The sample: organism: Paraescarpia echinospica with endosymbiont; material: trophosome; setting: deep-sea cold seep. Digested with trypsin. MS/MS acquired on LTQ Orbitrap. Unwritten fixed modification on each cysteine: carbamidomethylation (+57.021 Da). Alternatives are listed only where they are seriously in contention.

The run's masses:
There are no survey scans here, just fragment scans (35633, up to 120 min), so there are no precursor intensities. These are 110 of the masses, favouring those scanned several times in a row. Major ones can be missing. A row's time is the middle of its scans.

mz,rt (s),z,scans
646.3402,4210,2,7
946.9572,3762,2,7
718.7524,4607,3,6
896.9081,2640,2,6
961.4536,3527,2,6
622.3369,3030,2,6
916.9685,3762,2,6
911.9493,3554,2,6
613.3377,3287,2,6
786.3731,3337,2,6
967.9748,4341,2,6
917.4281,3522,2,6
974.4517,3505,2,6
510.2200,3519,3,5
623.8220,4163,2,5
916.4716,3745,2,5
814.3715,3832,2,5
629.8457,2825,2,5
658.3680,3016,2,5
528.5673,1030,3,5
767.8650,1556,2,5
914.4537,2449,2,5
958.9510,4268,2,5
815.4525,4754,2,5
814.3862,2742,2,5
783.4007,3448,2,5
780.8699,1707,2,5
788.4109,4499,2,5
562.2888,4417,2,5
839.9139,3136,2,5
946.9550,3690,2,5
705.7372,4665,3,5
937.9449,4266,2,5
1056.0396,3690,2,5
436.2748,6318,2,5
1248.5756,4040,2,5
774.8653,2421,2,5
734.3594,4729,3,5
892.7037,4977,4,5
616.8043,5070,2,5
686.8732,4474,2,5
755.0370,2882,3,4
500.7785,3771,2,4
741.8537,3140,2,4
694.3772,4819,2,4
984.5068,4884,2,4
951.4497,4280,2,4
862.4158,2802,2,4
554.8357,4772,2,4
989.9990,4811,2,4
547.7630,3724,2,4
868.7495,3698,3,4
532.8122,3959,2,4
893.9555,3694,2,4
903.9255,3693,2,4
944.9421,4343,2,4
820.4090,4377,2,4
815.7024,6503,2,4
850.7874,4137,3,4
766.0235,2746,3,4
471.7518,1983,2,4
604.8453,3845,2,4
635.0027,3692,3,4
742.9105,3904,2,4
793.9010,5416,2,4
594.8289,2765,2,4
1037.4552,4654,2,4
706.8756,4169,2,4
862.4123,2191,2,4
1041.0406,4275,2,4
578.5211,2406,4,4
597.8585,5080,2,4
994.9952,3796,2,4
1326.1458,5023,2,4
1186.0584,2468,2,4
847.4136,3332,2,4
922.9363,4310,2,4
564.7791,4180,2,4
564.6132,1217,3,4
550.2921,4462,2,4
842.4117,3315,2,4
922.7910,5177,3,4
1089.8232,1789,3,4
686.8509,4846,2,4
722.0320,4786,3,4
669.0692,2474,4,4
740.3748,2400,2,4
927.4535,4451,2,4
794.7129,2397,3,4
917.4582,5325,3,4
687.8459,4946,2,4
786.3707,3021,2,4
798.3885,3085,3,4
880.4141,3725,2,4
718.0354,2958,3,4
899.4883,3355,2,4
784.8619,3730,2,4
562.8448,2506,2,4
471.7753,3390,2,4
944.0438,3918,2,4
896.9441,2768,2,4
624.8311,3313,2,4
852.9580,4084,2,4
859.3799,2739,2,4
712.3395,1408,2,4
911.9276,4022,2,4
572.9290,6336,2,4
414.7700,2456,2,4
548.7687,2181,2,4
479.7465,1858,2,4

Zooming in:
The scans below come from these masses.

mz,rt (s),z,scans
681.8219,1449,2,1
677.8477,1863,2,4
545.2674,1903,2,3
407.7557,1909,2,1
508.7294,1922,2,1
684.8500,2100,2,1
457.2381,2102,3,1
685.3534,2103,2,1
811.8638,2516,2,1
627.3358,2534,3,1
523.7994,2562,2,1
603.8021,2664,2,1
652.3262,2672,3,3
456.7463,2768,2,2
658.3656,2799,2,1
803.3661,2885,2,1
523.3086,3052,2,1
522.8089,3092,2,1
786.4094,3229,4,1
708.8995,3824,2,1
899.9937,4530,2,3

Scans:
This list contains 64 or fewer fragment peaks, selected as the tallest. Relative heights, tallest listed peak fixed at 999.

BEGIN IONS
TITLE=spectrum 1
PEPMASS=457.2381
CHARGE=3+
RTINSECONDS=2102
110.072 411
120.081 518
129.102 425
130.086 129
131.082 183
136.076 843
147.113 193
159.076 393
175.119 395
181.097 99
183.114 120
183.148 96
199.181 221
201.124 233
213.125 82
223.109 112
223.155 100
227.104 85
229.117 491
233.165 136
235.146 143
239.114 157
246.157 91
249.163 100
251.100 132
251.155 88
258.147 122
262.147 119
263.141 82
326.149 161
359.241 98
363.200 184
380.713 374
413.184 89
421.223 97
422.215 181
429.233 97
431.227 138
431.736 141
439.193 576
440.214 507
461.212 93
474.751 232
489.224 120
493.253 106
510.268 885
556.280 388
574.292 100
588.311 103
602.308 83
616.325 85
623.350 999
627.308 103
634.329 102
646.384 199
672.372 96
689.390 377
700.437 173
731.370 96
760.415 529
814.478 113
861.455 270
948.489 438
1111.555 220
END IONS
Annotation: 175.12 y1 +R, 262.15 y2 +S, 363.20 y3 +T, 510.27 y4 +F, 623.35 y5 +L, 760.42 y6 +H, 380.71 y6 2+, 861.46 y7 +T, 431.23 y7 2+, 948.49 y8 +S, 474.75 y8 2+, 1111.56 y9 +Y, 556.28 y9 2+, 634.33 y11 2+ +GV, 159.08 b2 +TG, 258.15 b3 +V, 131.08 a2, 235.15 int. VY-CO, 239.11 int. TH, 263.14 int. VY, 326.15 int. STH, 110.07 imm(H), 120.08 imm(F), 136.08 imm(Y)
First choice: TGVYSTHLFTSR selected as M+1
P(correct): 99%

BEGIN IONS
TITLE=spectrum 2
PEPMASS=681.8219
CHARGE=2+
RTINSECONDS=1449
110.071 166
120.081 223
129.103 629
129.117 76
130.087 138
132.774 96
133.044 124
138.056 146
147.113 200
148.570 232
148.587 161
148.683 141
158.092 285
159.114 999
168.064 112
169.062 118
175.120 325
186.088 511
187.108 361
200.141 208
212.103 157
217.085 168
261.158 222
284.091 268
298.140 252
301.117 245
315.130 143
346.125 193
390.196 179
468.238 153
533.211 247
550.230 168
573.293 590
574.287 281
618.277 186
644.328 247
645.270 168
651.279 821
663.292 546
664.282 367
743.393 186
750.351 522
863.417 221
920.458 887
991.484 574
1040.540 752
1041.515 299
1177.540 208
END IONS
Annotation: 147.11 y1 +K, 261.16 y3 +GG, 390.20 y4 +E, 550.23 y5 +C, 651.28 y6 +T, 750.35 y7 +V, 863.42 y8 +I, 920.46 y9 +G, 991.48 y10 +A, 1177.54 y12 +DA, 186.09 b2 +GQ, 301.12 b3 +D, 129.10 y1-H2O, 130.09 y1-NH3, 187.11 y2-NH3, 533.21 y5-NH3, 169.06 b2-NH3, 284.09 b3-NH3, 158.09 a2, 315.13 int. QDA, 133.04 imm(C(cam))
First choice: GQDAAGIVTCEGGK
P(correct): 99%

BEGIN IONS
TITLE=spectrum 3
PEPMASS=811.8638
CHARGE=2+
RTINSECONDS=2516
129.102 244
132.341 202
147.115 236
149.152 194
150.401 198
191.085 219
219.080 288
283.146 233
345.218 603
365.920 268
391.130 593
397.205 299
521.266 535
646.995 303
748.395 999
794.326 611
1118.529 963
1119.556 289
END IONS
Annotation: 147.12 y1 +K, 521.27 y5, 1118.53 y10, 219.08 b2 +M[+15.9949]A, 391.13 b4 +GD, 129.10 y1-H2O, 191.09 a2, 283.15 int. PAN
First choice: M[+15.9949]AGDLPANWEEASSK selected as M+1
P(correct): 90%

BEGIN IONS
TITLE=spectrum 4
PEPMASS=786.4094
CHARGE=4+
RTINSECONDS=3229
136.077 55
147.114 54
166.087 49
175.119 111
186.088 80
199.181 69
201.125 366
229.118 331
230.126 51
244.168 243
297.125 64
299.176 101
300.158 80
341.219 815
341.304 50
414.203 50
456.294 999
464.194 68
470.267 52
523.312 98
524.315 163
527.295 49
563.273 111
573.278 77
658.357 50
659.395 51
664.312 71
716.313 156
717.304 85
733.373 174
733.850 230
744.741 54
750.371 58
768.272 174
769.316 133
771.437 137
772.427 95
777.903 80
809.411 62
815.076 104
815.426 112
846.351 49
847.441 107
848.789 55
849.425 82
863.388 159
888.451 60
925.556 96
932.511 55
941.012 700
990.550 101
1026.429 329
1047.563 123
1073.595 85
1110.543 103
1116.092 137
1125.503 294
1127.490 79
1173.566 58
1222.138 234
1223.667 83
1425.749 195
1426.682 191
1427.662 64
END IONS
Annotation: 175.12 y1 +R, 456.29 y4 +PIA, 658.36 y6 +SD, 771.44 y7 +I, 941.01 y18 2+, 990.55 y19 2+ +V, 1047.56 y20 2+ +N, 1116.09 y21 2+ +H, 1222.14 y23 2+ +PD, 815.08 y23 3+, 848.79 y24 3+ +T, 229.12 b2 +VE, 300.16 b3 +A, 414.20 b4 +N, 527.30 b5 +L, 1223.67 y12-H2O, 573.28 b11-NH3 2+, 201.13 a2, 299.18 int. ANL, 464.19 int. PDHN
First choice: VEANLATPDHNVPTTSRPNGIADISDPIAR selected as M+1
P(correct): 90%

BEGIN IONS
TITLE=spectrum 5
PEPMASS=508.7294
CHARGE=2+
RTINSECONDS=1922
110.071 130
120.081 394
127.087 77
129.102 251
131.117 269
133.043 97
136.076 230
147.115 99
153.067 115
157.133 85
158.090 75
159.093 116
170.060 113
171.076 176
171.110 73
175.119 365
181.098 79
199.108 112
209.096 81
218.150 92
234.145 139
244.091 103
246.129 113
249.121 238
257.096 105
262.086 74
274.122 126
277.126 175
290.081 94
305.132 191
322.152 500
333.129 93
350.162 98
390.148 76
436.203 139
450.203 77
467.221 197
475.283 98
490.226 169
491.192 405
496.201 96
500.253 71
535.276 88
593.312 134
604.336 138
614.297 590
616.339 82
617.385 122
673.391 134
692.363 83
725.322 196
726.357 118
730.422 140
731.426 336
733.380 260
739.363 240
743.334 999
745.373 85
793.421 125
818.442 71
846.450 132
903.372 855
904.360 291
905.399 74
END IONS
Annotation: 175.12 y1 +R, 467.22 y3 +YE, 614.30 y4 +F, 743.33 y5 +E, 903.37 y6 +C, 274.12 b2 +LC, 158.09 y1-NH3, 450.20 y3-NH3, 725.32 y5-H2O, 246.13 a2, 120.08 imm(F), 133.04 imm(C(cam)), 136.08 imm(Y)
First choice: LCEFYER
P(correct): 99%

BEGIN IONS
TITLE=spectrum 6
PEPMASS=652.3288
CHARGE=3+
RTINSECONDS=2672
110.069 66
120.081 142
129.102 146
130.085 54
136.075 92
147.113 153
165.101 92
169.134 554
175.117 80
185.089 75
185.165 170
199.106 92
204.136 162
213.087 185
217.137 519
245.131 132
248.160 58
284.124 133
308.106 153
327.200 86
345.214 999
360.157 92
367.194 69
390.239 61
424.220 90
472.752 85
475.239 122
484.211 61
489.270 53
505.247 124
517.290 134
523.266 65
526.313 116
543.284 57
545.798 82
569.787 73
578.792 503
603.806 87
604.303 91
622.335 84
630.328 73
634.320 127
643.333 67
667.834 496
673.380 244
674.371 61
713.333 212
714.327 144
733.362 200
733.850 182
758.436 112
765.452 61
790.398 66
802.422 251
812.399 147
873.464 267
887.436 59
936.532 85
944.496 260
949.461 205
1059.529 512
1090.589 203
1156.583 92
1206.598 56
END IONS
Annotation: 147.11 y1 +K, 204.14 y2 +G, 367.19 y3 +Y, 424.22 y4 +G, 713.33 y7 +GTM, 812.40 y8 +V, 949.46 y9 +H, 475.24 y9 2+, 1206.60 y12 +SGI, 603.81 y12 2+, 667.83 y14 2+ +GA, 733.36 y15 2+ +M, 129.10 y1-H2O, 130.09 y1-NH3, 523.27 y10-NH3 2+, 630.33 y13-H2O 2+, 110.07 imm(H), 136.08 imm(Y), 604.30 y12 2+ isotope
First choice: MSRLMGASGIHVGTMGYGK selected as M+2
P(correct): 99%

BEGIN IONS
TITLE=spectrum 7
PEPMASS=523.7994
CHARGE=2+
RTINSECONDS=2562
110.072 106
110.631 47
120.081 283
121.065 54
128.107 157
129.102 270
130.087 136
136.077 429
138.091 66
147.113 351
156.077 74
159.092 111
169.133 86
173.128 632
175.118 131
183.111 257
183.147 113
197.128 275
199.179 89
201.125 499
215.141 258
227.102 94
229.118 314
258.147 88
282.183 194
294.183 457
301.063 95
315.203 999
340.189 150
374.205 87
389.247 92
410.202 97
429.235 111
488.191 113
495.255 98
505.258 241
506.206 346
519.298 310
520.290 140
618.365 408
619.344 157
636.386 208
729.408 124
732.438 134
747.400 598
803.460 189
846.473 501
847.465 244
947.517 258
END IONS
Annotation: 147.11 y1 +K, 315.20 y3 +PA, 519.30 y5 +GF, 618.37 y6 +V, 747.40 y7 +E, 374.21 y7 2+, 846.47 y8 +V, 947.52 y9 +T, 201.13 b2 +VT, 429.24 b4 +VE, 129.10 y1-H2O, 130.09 y1-NH3, 183.11 b2-H2O, 282.18 b3-H2O, 173.13 a2, 229.12 int. VE, 120.08 imm(F)
First choice: VTVEVGFPAK
P(correct): 99%

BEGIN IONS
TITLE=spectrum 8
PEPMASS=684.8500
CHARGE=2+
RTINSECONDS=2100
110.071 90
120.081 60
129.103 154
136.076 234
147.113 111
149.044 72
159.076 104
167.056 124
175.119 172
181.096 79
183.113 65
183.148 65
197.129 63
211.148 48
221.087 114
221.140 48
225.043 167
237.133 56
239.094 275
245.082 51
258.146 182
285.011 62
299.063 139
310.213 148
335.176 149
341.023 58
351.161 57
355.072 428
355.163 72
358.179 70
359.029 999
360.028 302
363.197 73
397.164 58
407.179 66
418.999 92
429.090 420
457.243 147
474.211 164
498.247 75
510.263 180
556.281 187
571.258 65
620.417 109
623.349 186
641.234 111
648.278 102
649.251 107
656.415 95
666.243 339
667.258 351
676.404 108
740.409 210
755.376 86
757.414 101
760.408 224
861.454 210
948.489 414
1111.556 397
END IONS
Annotation: 175.12 y1 +R, 363.20 y3 +TS, 510.26 y4 +F, 623.35 y5 +L, 760.41 y6 +H, 861.45 y7 +T, 948.49 y8 +S, 1111.56 y9 +Y, 556.28 y9 2+, 159.08 b2 +TG, 258.15 b3 +V, 110.07 imm(H), 120.08 imm(F), 136.08 imm(Y)
First choice: TGVYSTHLFTSR
P(correct): 99%

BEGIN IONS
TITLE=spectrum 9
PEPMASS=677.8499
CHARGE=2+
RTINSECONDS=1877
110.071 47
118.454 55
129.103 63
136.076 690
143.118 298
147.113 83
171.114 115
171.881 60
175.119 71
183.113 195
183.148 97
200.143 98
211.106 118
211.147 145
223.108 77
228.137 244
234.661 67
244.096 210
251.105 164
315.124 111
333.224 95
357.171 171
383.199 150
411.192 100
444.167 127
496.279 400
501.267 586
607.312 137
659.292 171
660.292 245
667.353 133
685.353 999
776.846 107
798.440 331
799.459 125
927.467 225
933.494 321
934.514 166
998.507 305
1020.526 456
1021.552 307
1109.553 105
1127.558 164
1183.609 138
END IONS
Annotation: 147.11 y1 +K, 501.27 y4 +PQE, 685.35 y6 +PS, 798.44 y7 +L, 927.47 y8 +E, 998.51 y9 +A, 1127.56 y10 +E, 228.14 b2 +IN, 357.17 b3 +E, 129.10 y1-H2O, 667.35 y6-H2O, 1109.55 y10-H2O, 211.11 b2-NH3, 411.19 b4-NH3, 200.14 a2
First choice: INEAELPSPQEK
P(correct): 99%

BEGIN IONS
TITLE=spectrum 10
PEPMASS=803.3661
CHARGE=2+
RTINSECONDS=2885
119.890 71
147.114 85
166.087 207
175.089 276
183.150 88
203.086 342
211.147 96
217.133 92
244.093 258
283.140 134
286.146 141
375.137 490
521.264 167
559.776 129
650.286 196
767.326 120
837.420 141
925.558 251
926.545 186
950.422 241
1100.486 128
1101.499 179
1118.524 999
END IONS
Annotation: 147.11 y1 +K, 521.26 y5, 950.42 y8 +NWE, 1118.52 y10 +PA, 203.09 b2 +MA, 375.14 b4 +GD, 1100.49 y10-H2O, 1101.50 y10-NH3, 175.09 a2, 183.15 int. LP-CO, 211.15 int. LP, 244.09 int. AGD, 283.14 int. PAN
First choice: MAGDLPANWEEASSK
P(correct): 99%

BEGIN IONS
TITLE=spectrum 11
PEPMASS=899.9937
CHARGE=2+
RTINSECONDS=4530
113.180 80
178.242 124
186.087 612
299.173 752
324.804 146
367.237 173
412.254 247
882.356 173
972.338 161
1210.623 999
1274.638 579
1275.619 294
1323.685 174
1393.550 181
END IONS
Annotation: 1274.64 y11, 186.09 b2 +GQ, 299.17 b3 +I, 412.25 b4 +L
First choice: GQILLPQM[+15.9949]DEVISAIR
P(correct): 90%

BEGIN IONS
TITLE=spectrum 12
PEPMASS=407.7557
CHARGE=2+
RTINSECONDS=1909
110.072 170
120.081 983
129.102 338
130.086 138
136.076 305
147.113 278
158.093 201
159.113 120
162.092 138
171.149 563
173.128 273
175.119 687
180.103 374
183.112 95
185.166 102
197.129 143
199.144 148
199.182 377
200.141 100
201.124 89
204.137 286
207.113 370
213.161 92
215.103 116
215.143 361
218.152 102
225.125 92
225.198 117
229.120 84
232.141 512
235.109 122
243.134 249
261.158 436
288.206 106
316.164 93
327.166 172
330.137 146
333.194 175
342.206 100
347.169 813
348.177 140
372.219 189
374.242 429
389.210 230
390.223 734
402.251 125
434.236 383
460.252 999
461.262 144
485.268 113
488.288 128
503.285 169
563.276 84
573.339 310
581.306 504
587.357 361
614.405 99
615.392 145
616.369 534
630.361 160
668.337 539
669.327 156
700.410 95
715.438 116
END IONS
Annotation: 147.11 y1 +K, 204.14 y2 +G, 261.16 y3 +G, 374.24 y4 +L, 503.29 y5 +E, 616.37 y6 +L, 715.44 y7 +V, 199.14 b2 +VV, 129.10 y1-H2O, 130.09 y1-NH3, 171.15 a2
First choice: VVLELGGK
P(correct): 99%

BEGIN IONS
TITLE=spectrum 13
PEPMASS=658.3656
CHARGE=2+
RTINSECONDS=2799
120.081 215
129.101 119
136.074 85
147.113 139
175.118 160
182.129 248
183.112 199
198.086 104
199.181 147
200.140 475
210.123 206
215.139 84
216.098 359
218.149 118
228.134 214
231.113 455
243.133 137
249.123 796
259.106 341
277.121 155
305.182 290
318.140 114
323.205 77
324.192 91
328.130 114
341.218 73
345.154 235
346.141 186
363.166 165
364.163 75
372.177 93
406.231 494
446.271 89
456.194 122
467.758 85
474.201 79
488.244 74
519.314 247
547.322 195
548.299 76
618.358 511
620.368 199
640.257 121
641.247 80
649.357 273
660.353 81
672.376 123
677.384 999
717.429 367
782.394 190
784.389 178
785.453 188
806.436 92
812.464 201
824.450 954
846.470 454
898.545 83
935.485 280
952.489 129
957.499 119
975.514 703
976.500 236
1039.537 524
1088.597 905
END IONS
Annotation: 175.12 y1 +R, 446.27 y4 +GTL, 547.32 y5 +T, 618.36 y6 +A, 717.43 y7 +V, 846.47 y8 +E, 975.51 y9 +E, 1088.60 y10 +I, 228.13 b2 +QV, 341.22 b3 +I, 957.50 y9-H2O, 210.12 b2-H2O, 323.21 b3-H2O, 324.19 b3-NH3, 200.14 a2, 649.36 precursor-H2O 2+, 372.18 int. IEE
First choice: QVIEEVATGTLR
P(correct): 99%

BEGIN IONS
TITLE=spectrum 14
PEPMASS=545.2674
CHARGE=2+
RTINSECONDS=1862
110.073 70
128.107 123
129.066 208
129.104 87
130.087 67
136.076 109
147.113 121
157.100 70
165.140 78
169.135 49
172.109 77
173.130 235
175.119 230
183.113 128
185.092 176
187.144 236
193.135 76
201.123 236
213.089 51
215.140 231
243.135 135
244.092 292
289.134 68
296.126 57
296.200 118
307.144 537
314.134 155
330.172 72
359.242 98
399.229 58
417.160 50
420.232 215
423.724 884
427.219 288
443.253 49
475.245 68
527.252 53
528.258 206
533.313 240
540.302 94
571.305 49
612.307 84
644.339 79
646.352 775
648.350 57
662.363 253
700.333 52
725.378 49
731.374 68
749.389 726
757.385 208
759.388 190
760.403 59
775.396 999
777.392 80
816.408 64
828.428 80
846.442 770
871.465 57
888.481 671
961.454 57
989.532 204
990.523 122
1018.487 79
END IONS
Annotation: 147.11 y1 +K, 307.14 y2 +C, 420.23 y3 +I, 533.31 y4 +L, 662.36 y5 +E, 749.39 y6 +S, 846.44 y7 +P, 423.72 y7 2+, 1018.49 y9 +GD, 129.07 b2 +AG, 244.09 b3 +D, 129.10 y1-H2O, 130.09 y1-NH3, 289.13 y2-H2O, 644.34 y5-H2O, 731.37 y6-H2O, 828.43 y7-H2O, 296.13 int. PSE-H2O, 314.13 int. PSE, 427.22 int. PSEL, 540.30 int. PSELI, 700.33 int. PSELIC
First choice: AGDPSELICK
P(correct): 99%
Probably mixed in: VTIETGEIAR, 2+, precursor 544.80. Ions: 175.12 y1, 201.12 b2, 359.24 y3, 443.25 b4, 646.35 y6, 775.40 y7, 888.48 y8, 989.53 y9

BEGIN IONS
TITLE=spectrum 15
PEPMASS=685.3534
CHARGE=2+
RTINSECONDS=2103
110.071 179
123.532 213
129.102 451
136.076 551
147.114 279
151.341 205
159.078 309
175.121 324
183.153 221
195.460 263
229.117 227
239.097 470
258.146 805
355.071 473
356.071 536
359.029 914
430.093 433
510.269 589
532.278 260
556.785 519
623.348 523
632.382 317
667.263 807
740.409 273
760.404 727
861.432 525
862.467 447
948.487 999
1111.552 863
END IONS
Annotation: 175.12 y1 +R, 510.27 y4 +FTS, 623.35 y5 +L, 760.40 y6 +H, 948.49 y8 +ST, 1111.55 y9 +Y, 159.08 b2 +TG, 258.15 b3 +V, 110.07 imm(H), 136.08 imm(Y)
First choice: TGVYSTHLFTSR selected as M+1
P(correct): 99%

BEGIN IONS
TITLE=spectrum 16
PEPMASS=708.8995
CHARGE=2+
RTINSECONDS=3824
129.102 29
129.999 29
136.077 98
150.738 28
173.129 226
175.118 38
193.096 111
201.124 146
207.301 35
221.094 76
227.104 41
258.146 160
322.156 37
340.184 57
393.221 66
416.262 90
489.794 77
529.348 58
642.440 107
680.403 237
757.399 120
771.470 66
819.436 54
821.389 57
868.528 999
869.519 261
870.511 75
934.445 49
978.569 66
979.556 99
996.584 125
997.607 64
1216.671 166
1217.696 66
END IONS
Annotation: 175.12 y1 +R, 416.26 y4 +LAG, 529.35 y5 +I, 642.44 y6 +I, 771.47 y7 +E, 868.53 y8 +P, 996.58 y9 +Q, 1216.67 y11 +GY, 201.12 b2 +SI, 258.15 b3 +G, 978.57 y9-H2O, 979.56 y9-NH3, 489.79 y9-H2O 2+, 173.13 a2, 193.10 int. GY-CO, 221.09 int. GY, 227.10 int. PE, 136.08 imm(Y)
First choice: SIGYQPEIILAGR
P(correct): 99%

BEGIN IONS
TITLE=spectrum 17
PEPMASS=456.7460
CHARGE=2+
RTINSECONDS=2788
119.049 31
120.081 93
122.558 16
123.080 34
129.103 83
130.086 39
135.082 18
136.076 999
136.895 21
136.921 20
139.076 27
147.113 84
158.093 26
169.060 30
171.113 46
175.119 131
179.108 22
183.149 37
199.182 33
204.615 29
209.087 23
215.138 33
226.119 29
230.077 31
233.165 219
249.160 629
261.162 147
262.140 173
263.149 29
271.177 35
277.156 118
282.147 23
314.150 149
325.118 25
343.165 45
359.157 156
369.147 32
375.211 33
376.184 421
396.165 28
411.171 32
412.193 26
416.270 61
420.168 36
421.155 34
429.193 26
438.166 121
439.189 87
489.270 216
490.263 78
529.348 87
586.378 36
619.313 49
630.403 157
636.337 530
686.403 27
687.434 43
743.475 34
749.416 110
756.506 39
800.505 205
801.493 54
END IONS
Annotation: 147.11 y1 +K, 262.14 y2 +D, 376.18 y3 +N, 489.27 y4 +I, 636.34 y5 +F, 749.42 y6 +L, 375.21 y6 2+, 277.16 b2 +YL, 129.10 y1-H2O, 130.09 y1-NH3, 359.16 y3-NH3, 619.31 y5-NH3, 249.16 a2, 230.08 int. ND, 233.17 int. LF-CO, 261.16 int. LF, 343.17 int. IND, 120.08 imm(F), 136.08 imm(Y)
First choice: YLFINDK
P(correct): 99%

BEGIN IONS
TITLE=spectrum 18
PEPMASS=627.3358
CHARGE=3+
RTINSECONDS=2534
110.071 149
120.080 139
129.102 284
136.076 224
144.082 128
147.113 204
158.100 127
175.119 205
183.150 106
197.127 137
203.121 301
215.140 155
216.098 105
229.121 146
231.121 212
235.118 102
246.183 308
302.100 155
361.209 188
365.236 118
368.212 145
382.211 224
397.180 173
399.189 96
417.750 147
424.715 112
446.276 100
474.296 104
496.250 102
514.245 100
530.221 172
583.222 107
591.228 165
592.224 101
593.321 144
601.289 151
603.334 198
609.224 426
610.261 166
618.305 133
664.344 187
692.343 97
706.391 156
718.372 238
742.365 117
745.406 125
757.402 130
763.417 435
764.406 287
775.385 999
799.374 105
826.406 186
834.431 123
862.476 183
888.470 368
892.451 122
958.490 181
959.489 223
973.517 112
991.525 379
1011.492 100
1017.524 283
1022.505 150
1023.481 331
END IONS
Annotation: 147.11 y1 +K, 246.18 y2 +V, 361.21 y3 +D, 474.30 y4 +I, 603.33 y5 +E, 718.37 y6 +D, 775.39 y7 +G, 888.47 y8 +I, 1017.52 y9 +E, 826.41 y15 2+, 365.24 b3 +VKH, 664.34 b6 +PSD, 763.42 b7 +V, 382.21 b7 2+, 862.48 b8 +V, 991.53 b9 +E, 129.10 y1-H2O, 745.41 b7-H2O, 973.52 b9-H2O, 229.12 int. VE, 235.12 int. HP, 302.10 int. GDE, 399.19 int. PSDV, 110.07 imm(H)
First choice: VKHPSDVVEIGDEIDVK selected as M+1
P(correct): 99%

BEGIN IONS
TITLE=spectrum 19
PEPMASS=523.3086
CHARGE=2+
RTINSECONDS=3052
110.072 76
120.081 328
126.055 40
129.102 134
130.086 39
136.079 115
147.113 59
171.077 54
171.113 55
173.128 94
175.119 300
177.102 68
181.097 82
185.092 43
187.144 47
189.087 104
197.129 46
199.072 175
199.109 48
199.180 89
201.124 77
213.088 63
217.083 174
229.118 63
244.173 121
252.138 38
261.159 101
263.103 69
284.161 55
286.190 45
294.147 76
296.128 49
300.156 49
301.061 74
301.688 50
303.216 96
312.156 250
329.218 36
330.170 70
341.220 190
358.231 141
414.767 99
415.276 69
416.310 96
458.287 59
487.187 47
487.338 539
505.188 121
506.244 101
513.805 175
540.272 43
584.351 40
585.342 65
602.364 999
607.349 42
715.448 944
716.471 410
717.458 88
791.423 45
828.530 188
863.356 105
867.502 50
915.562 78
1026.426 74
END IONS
Annotation: 175.12 y1 +R, 303.22 y2 +K, 487.34 y4 +AL, 244.17 y4 2+, 602.36 y5 +D, 301.69 y5 2+, 715.45 y6 +L, 358.23 y6 2+, 828.53 y7 +I, 414.77 y7 2+, 915.56 y8 +S, 458.29 y8 2+, 217.08 b2 +ES, 330.17 b3 +I, 286.19 y2-NH3, 584.35 y5-H2O, 585.34 y5-NH3, 199.07 b2-H2O, 312.16 b3-H2O, 540.27 b5-H2O, 189.09 a2, 513.81 precursor-H2O 2+, 173.13 int. SI-CO, 201.12 int. SI, 229.12 int. LD, 300.16 int. LDA
First choice: ESILDALKR selected as M+1
P(correct): 99%

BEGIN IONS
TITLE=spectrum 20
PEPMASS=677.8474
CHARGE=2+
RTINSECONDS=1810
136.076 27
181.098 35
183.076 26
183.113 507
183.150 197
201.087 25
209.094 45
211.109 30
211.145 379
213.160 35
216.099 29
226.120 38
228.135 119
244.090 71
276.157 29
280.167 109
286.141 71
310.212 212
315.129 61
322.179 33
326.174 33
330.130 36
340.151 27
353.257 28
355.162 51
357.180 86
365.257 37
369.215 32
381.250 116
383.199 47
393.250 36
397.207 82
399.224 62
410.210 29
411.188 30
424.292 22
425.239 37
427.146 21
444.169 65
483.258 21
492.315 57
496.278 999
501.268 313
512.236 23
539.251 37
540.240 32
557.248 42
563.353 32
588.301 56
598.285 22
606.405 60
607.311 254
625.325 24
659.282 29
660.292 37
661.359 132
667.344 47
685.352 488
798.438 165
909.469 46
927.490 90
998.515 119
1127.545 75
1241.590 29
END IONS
Same precursor as scan 9. Shared peaks include that scan's b2, b3, y4, y6, y7, y9 and y10.
Annotation: 276.16 y2 +EK, 501.27 y4 +PQ, 588.30 y5 +S, 685.35 y6 +P, 798.44 y7 +L, 927.49 y8 +E, 998.52 y9 +A, 1127.55 y10 +E, 1241.59 y11 +N, 228.14 b2 +IN, 357.18 b3 +E, 557.25 b5 +AE, 483.26 y4-H2O, 667.34 y6-H2O, 909.47 y8-H2O, 211.11 b2-NH3, 340.15 b3-NH3, 410.21 b4-H2O, 411.19 b4-NH3, 539.25 b5-H2O, 540.24 b5-NH3, 315.13 int. NEA, 330.13 int. EAE, 355.16 int. PQE
First choice: INEAELPSPQEK
P(correct): 99%

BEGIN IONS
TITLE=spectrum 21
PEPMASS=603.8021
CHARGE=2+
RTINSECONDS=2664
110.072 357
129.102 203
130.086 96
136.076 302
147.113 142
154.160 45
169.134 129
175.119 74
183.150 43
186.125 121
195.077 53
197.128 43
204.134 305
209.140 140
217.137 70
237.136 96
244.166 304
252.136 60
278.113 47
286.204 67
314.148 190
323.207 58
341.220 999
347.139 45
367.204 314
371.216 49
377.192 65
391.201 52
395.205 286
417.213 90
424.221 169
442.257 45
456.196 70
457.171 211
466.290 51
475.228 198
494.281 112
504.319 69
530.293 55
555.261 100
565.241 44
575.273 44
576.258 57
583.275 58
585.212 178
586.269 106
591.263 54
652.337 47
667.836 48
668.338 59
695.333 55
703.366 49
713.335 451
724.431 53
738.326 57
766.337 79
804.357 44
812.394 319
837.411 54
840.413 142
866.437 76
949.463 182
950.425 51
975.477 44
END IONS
Annotation: 147.11 y1 +K, 204.13 y2 +G, 367.20 y3 +Y, 424.22 y4 +G, 555.26 y5 +M, 713.34 y7 +GT, 812.39 y8 +V, 949.46 y9 +H, 475.23 y9 2+, 395.21 b4, 494.28 b5 +V, 652.34 b7 +GT, 840.41 b9 +MG, 129.10 y1-H2O, 130.09 y1-NH3, 186.13 y2-H2O, 377.19 b4-H2O, 209.14 int. HV-CO, 237.14 int. HV, 278.11 int. GYG, 347.14 int. GTMG, 110.07 imm(H), 136.08 imm(Y)
First choice: SGIHVGTMGYGK
P(correct): 99%

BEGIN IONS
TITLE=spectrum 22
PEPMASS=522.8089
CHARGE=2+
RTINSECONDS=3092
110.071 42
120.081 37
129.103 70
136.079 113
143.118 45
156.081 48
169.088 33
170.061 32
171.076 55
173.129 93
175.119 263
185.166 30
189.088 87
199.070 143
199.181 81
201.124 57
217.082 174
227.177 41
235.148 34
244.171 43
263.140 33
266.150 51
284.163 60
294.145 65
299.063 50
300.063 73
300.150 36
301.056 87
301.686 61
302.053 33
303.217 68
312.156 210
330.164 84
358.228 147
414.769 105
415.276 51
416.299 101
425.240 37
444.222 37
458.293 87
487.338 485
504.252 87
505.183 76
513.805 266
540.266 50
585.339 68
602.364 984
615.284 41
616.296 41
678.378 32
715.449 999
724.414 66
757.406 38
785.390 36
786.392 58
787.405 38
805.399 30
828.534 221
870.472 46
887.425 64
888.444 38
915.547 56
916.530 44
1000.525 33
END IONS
Annotation: 175.12 y1 +R, 303.22 y2 +K, 416.30 y3 +L, 487.34 y4 +A, 244.17 y4 2+, 602.36 y5 +D, 301.69 y5 2+, 715.45 y6 +L, 358.23 y6 2+, 828.53 y7 +I, 414.77 y7 2+, 458.29 y8 2+ +S, 217.08 b2 +ES, 330.16 b3 +I, 585.34 y5-NH3, 199.07 b2-H2O, 312.16 b3-H2O, 425.24 b4-H2O, 540.27 b5-H2O, 189.09 a2, 513.81 precursor-H2O 2+, 173.13 int. SI-CO, 199.18 int. IL-CO, 201.12 int. SI, 227.18 int. IL
First choice: ESILDALKR
P(correct): 99%

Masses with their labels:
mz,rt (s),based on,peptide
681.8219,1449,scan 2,GQDAAGIVTCEGGK
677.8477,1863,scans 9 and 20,INEAELPSPQEK
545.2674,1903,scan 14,AGDPSELICK
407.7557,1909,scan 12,VVLELGGK
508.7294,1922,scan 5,LCEFYER
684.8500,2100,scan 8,TGVYSTHLFTSR
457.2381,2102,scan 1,TGVYSTHLFTSR selected as M+1
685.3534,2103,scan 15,TGVYSTHLFTSR selected as M+1
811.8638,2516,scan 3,M[+15.9949]AGDLPANWEEASSK selected as M+1
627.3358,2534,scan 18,VKHPSDVVEIGDEIDVK selected as M+1
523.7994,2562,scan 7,VTVEVGFPAK
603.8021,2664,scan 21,SGIHVGTMGYGK
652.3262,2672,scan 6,MSRLMGASGIHVGTMGYGK selected as M+2
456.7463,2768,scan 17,YLFINDK
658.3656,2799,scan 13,QVIEEVATGTLR
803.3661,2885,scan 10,MAGDLPANWEEASSK
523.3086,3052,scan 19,ESILDALKR selected as M+1
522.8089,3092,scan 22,ESILDALKR
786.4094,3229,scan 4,VEANLATPDHNVPTTSRPNGIADISDPIAR selected as M+1
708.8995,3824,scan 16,SIGYQPEIILAGR
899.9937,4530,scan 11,GQILLPQM[+15.9949]DEVISAIR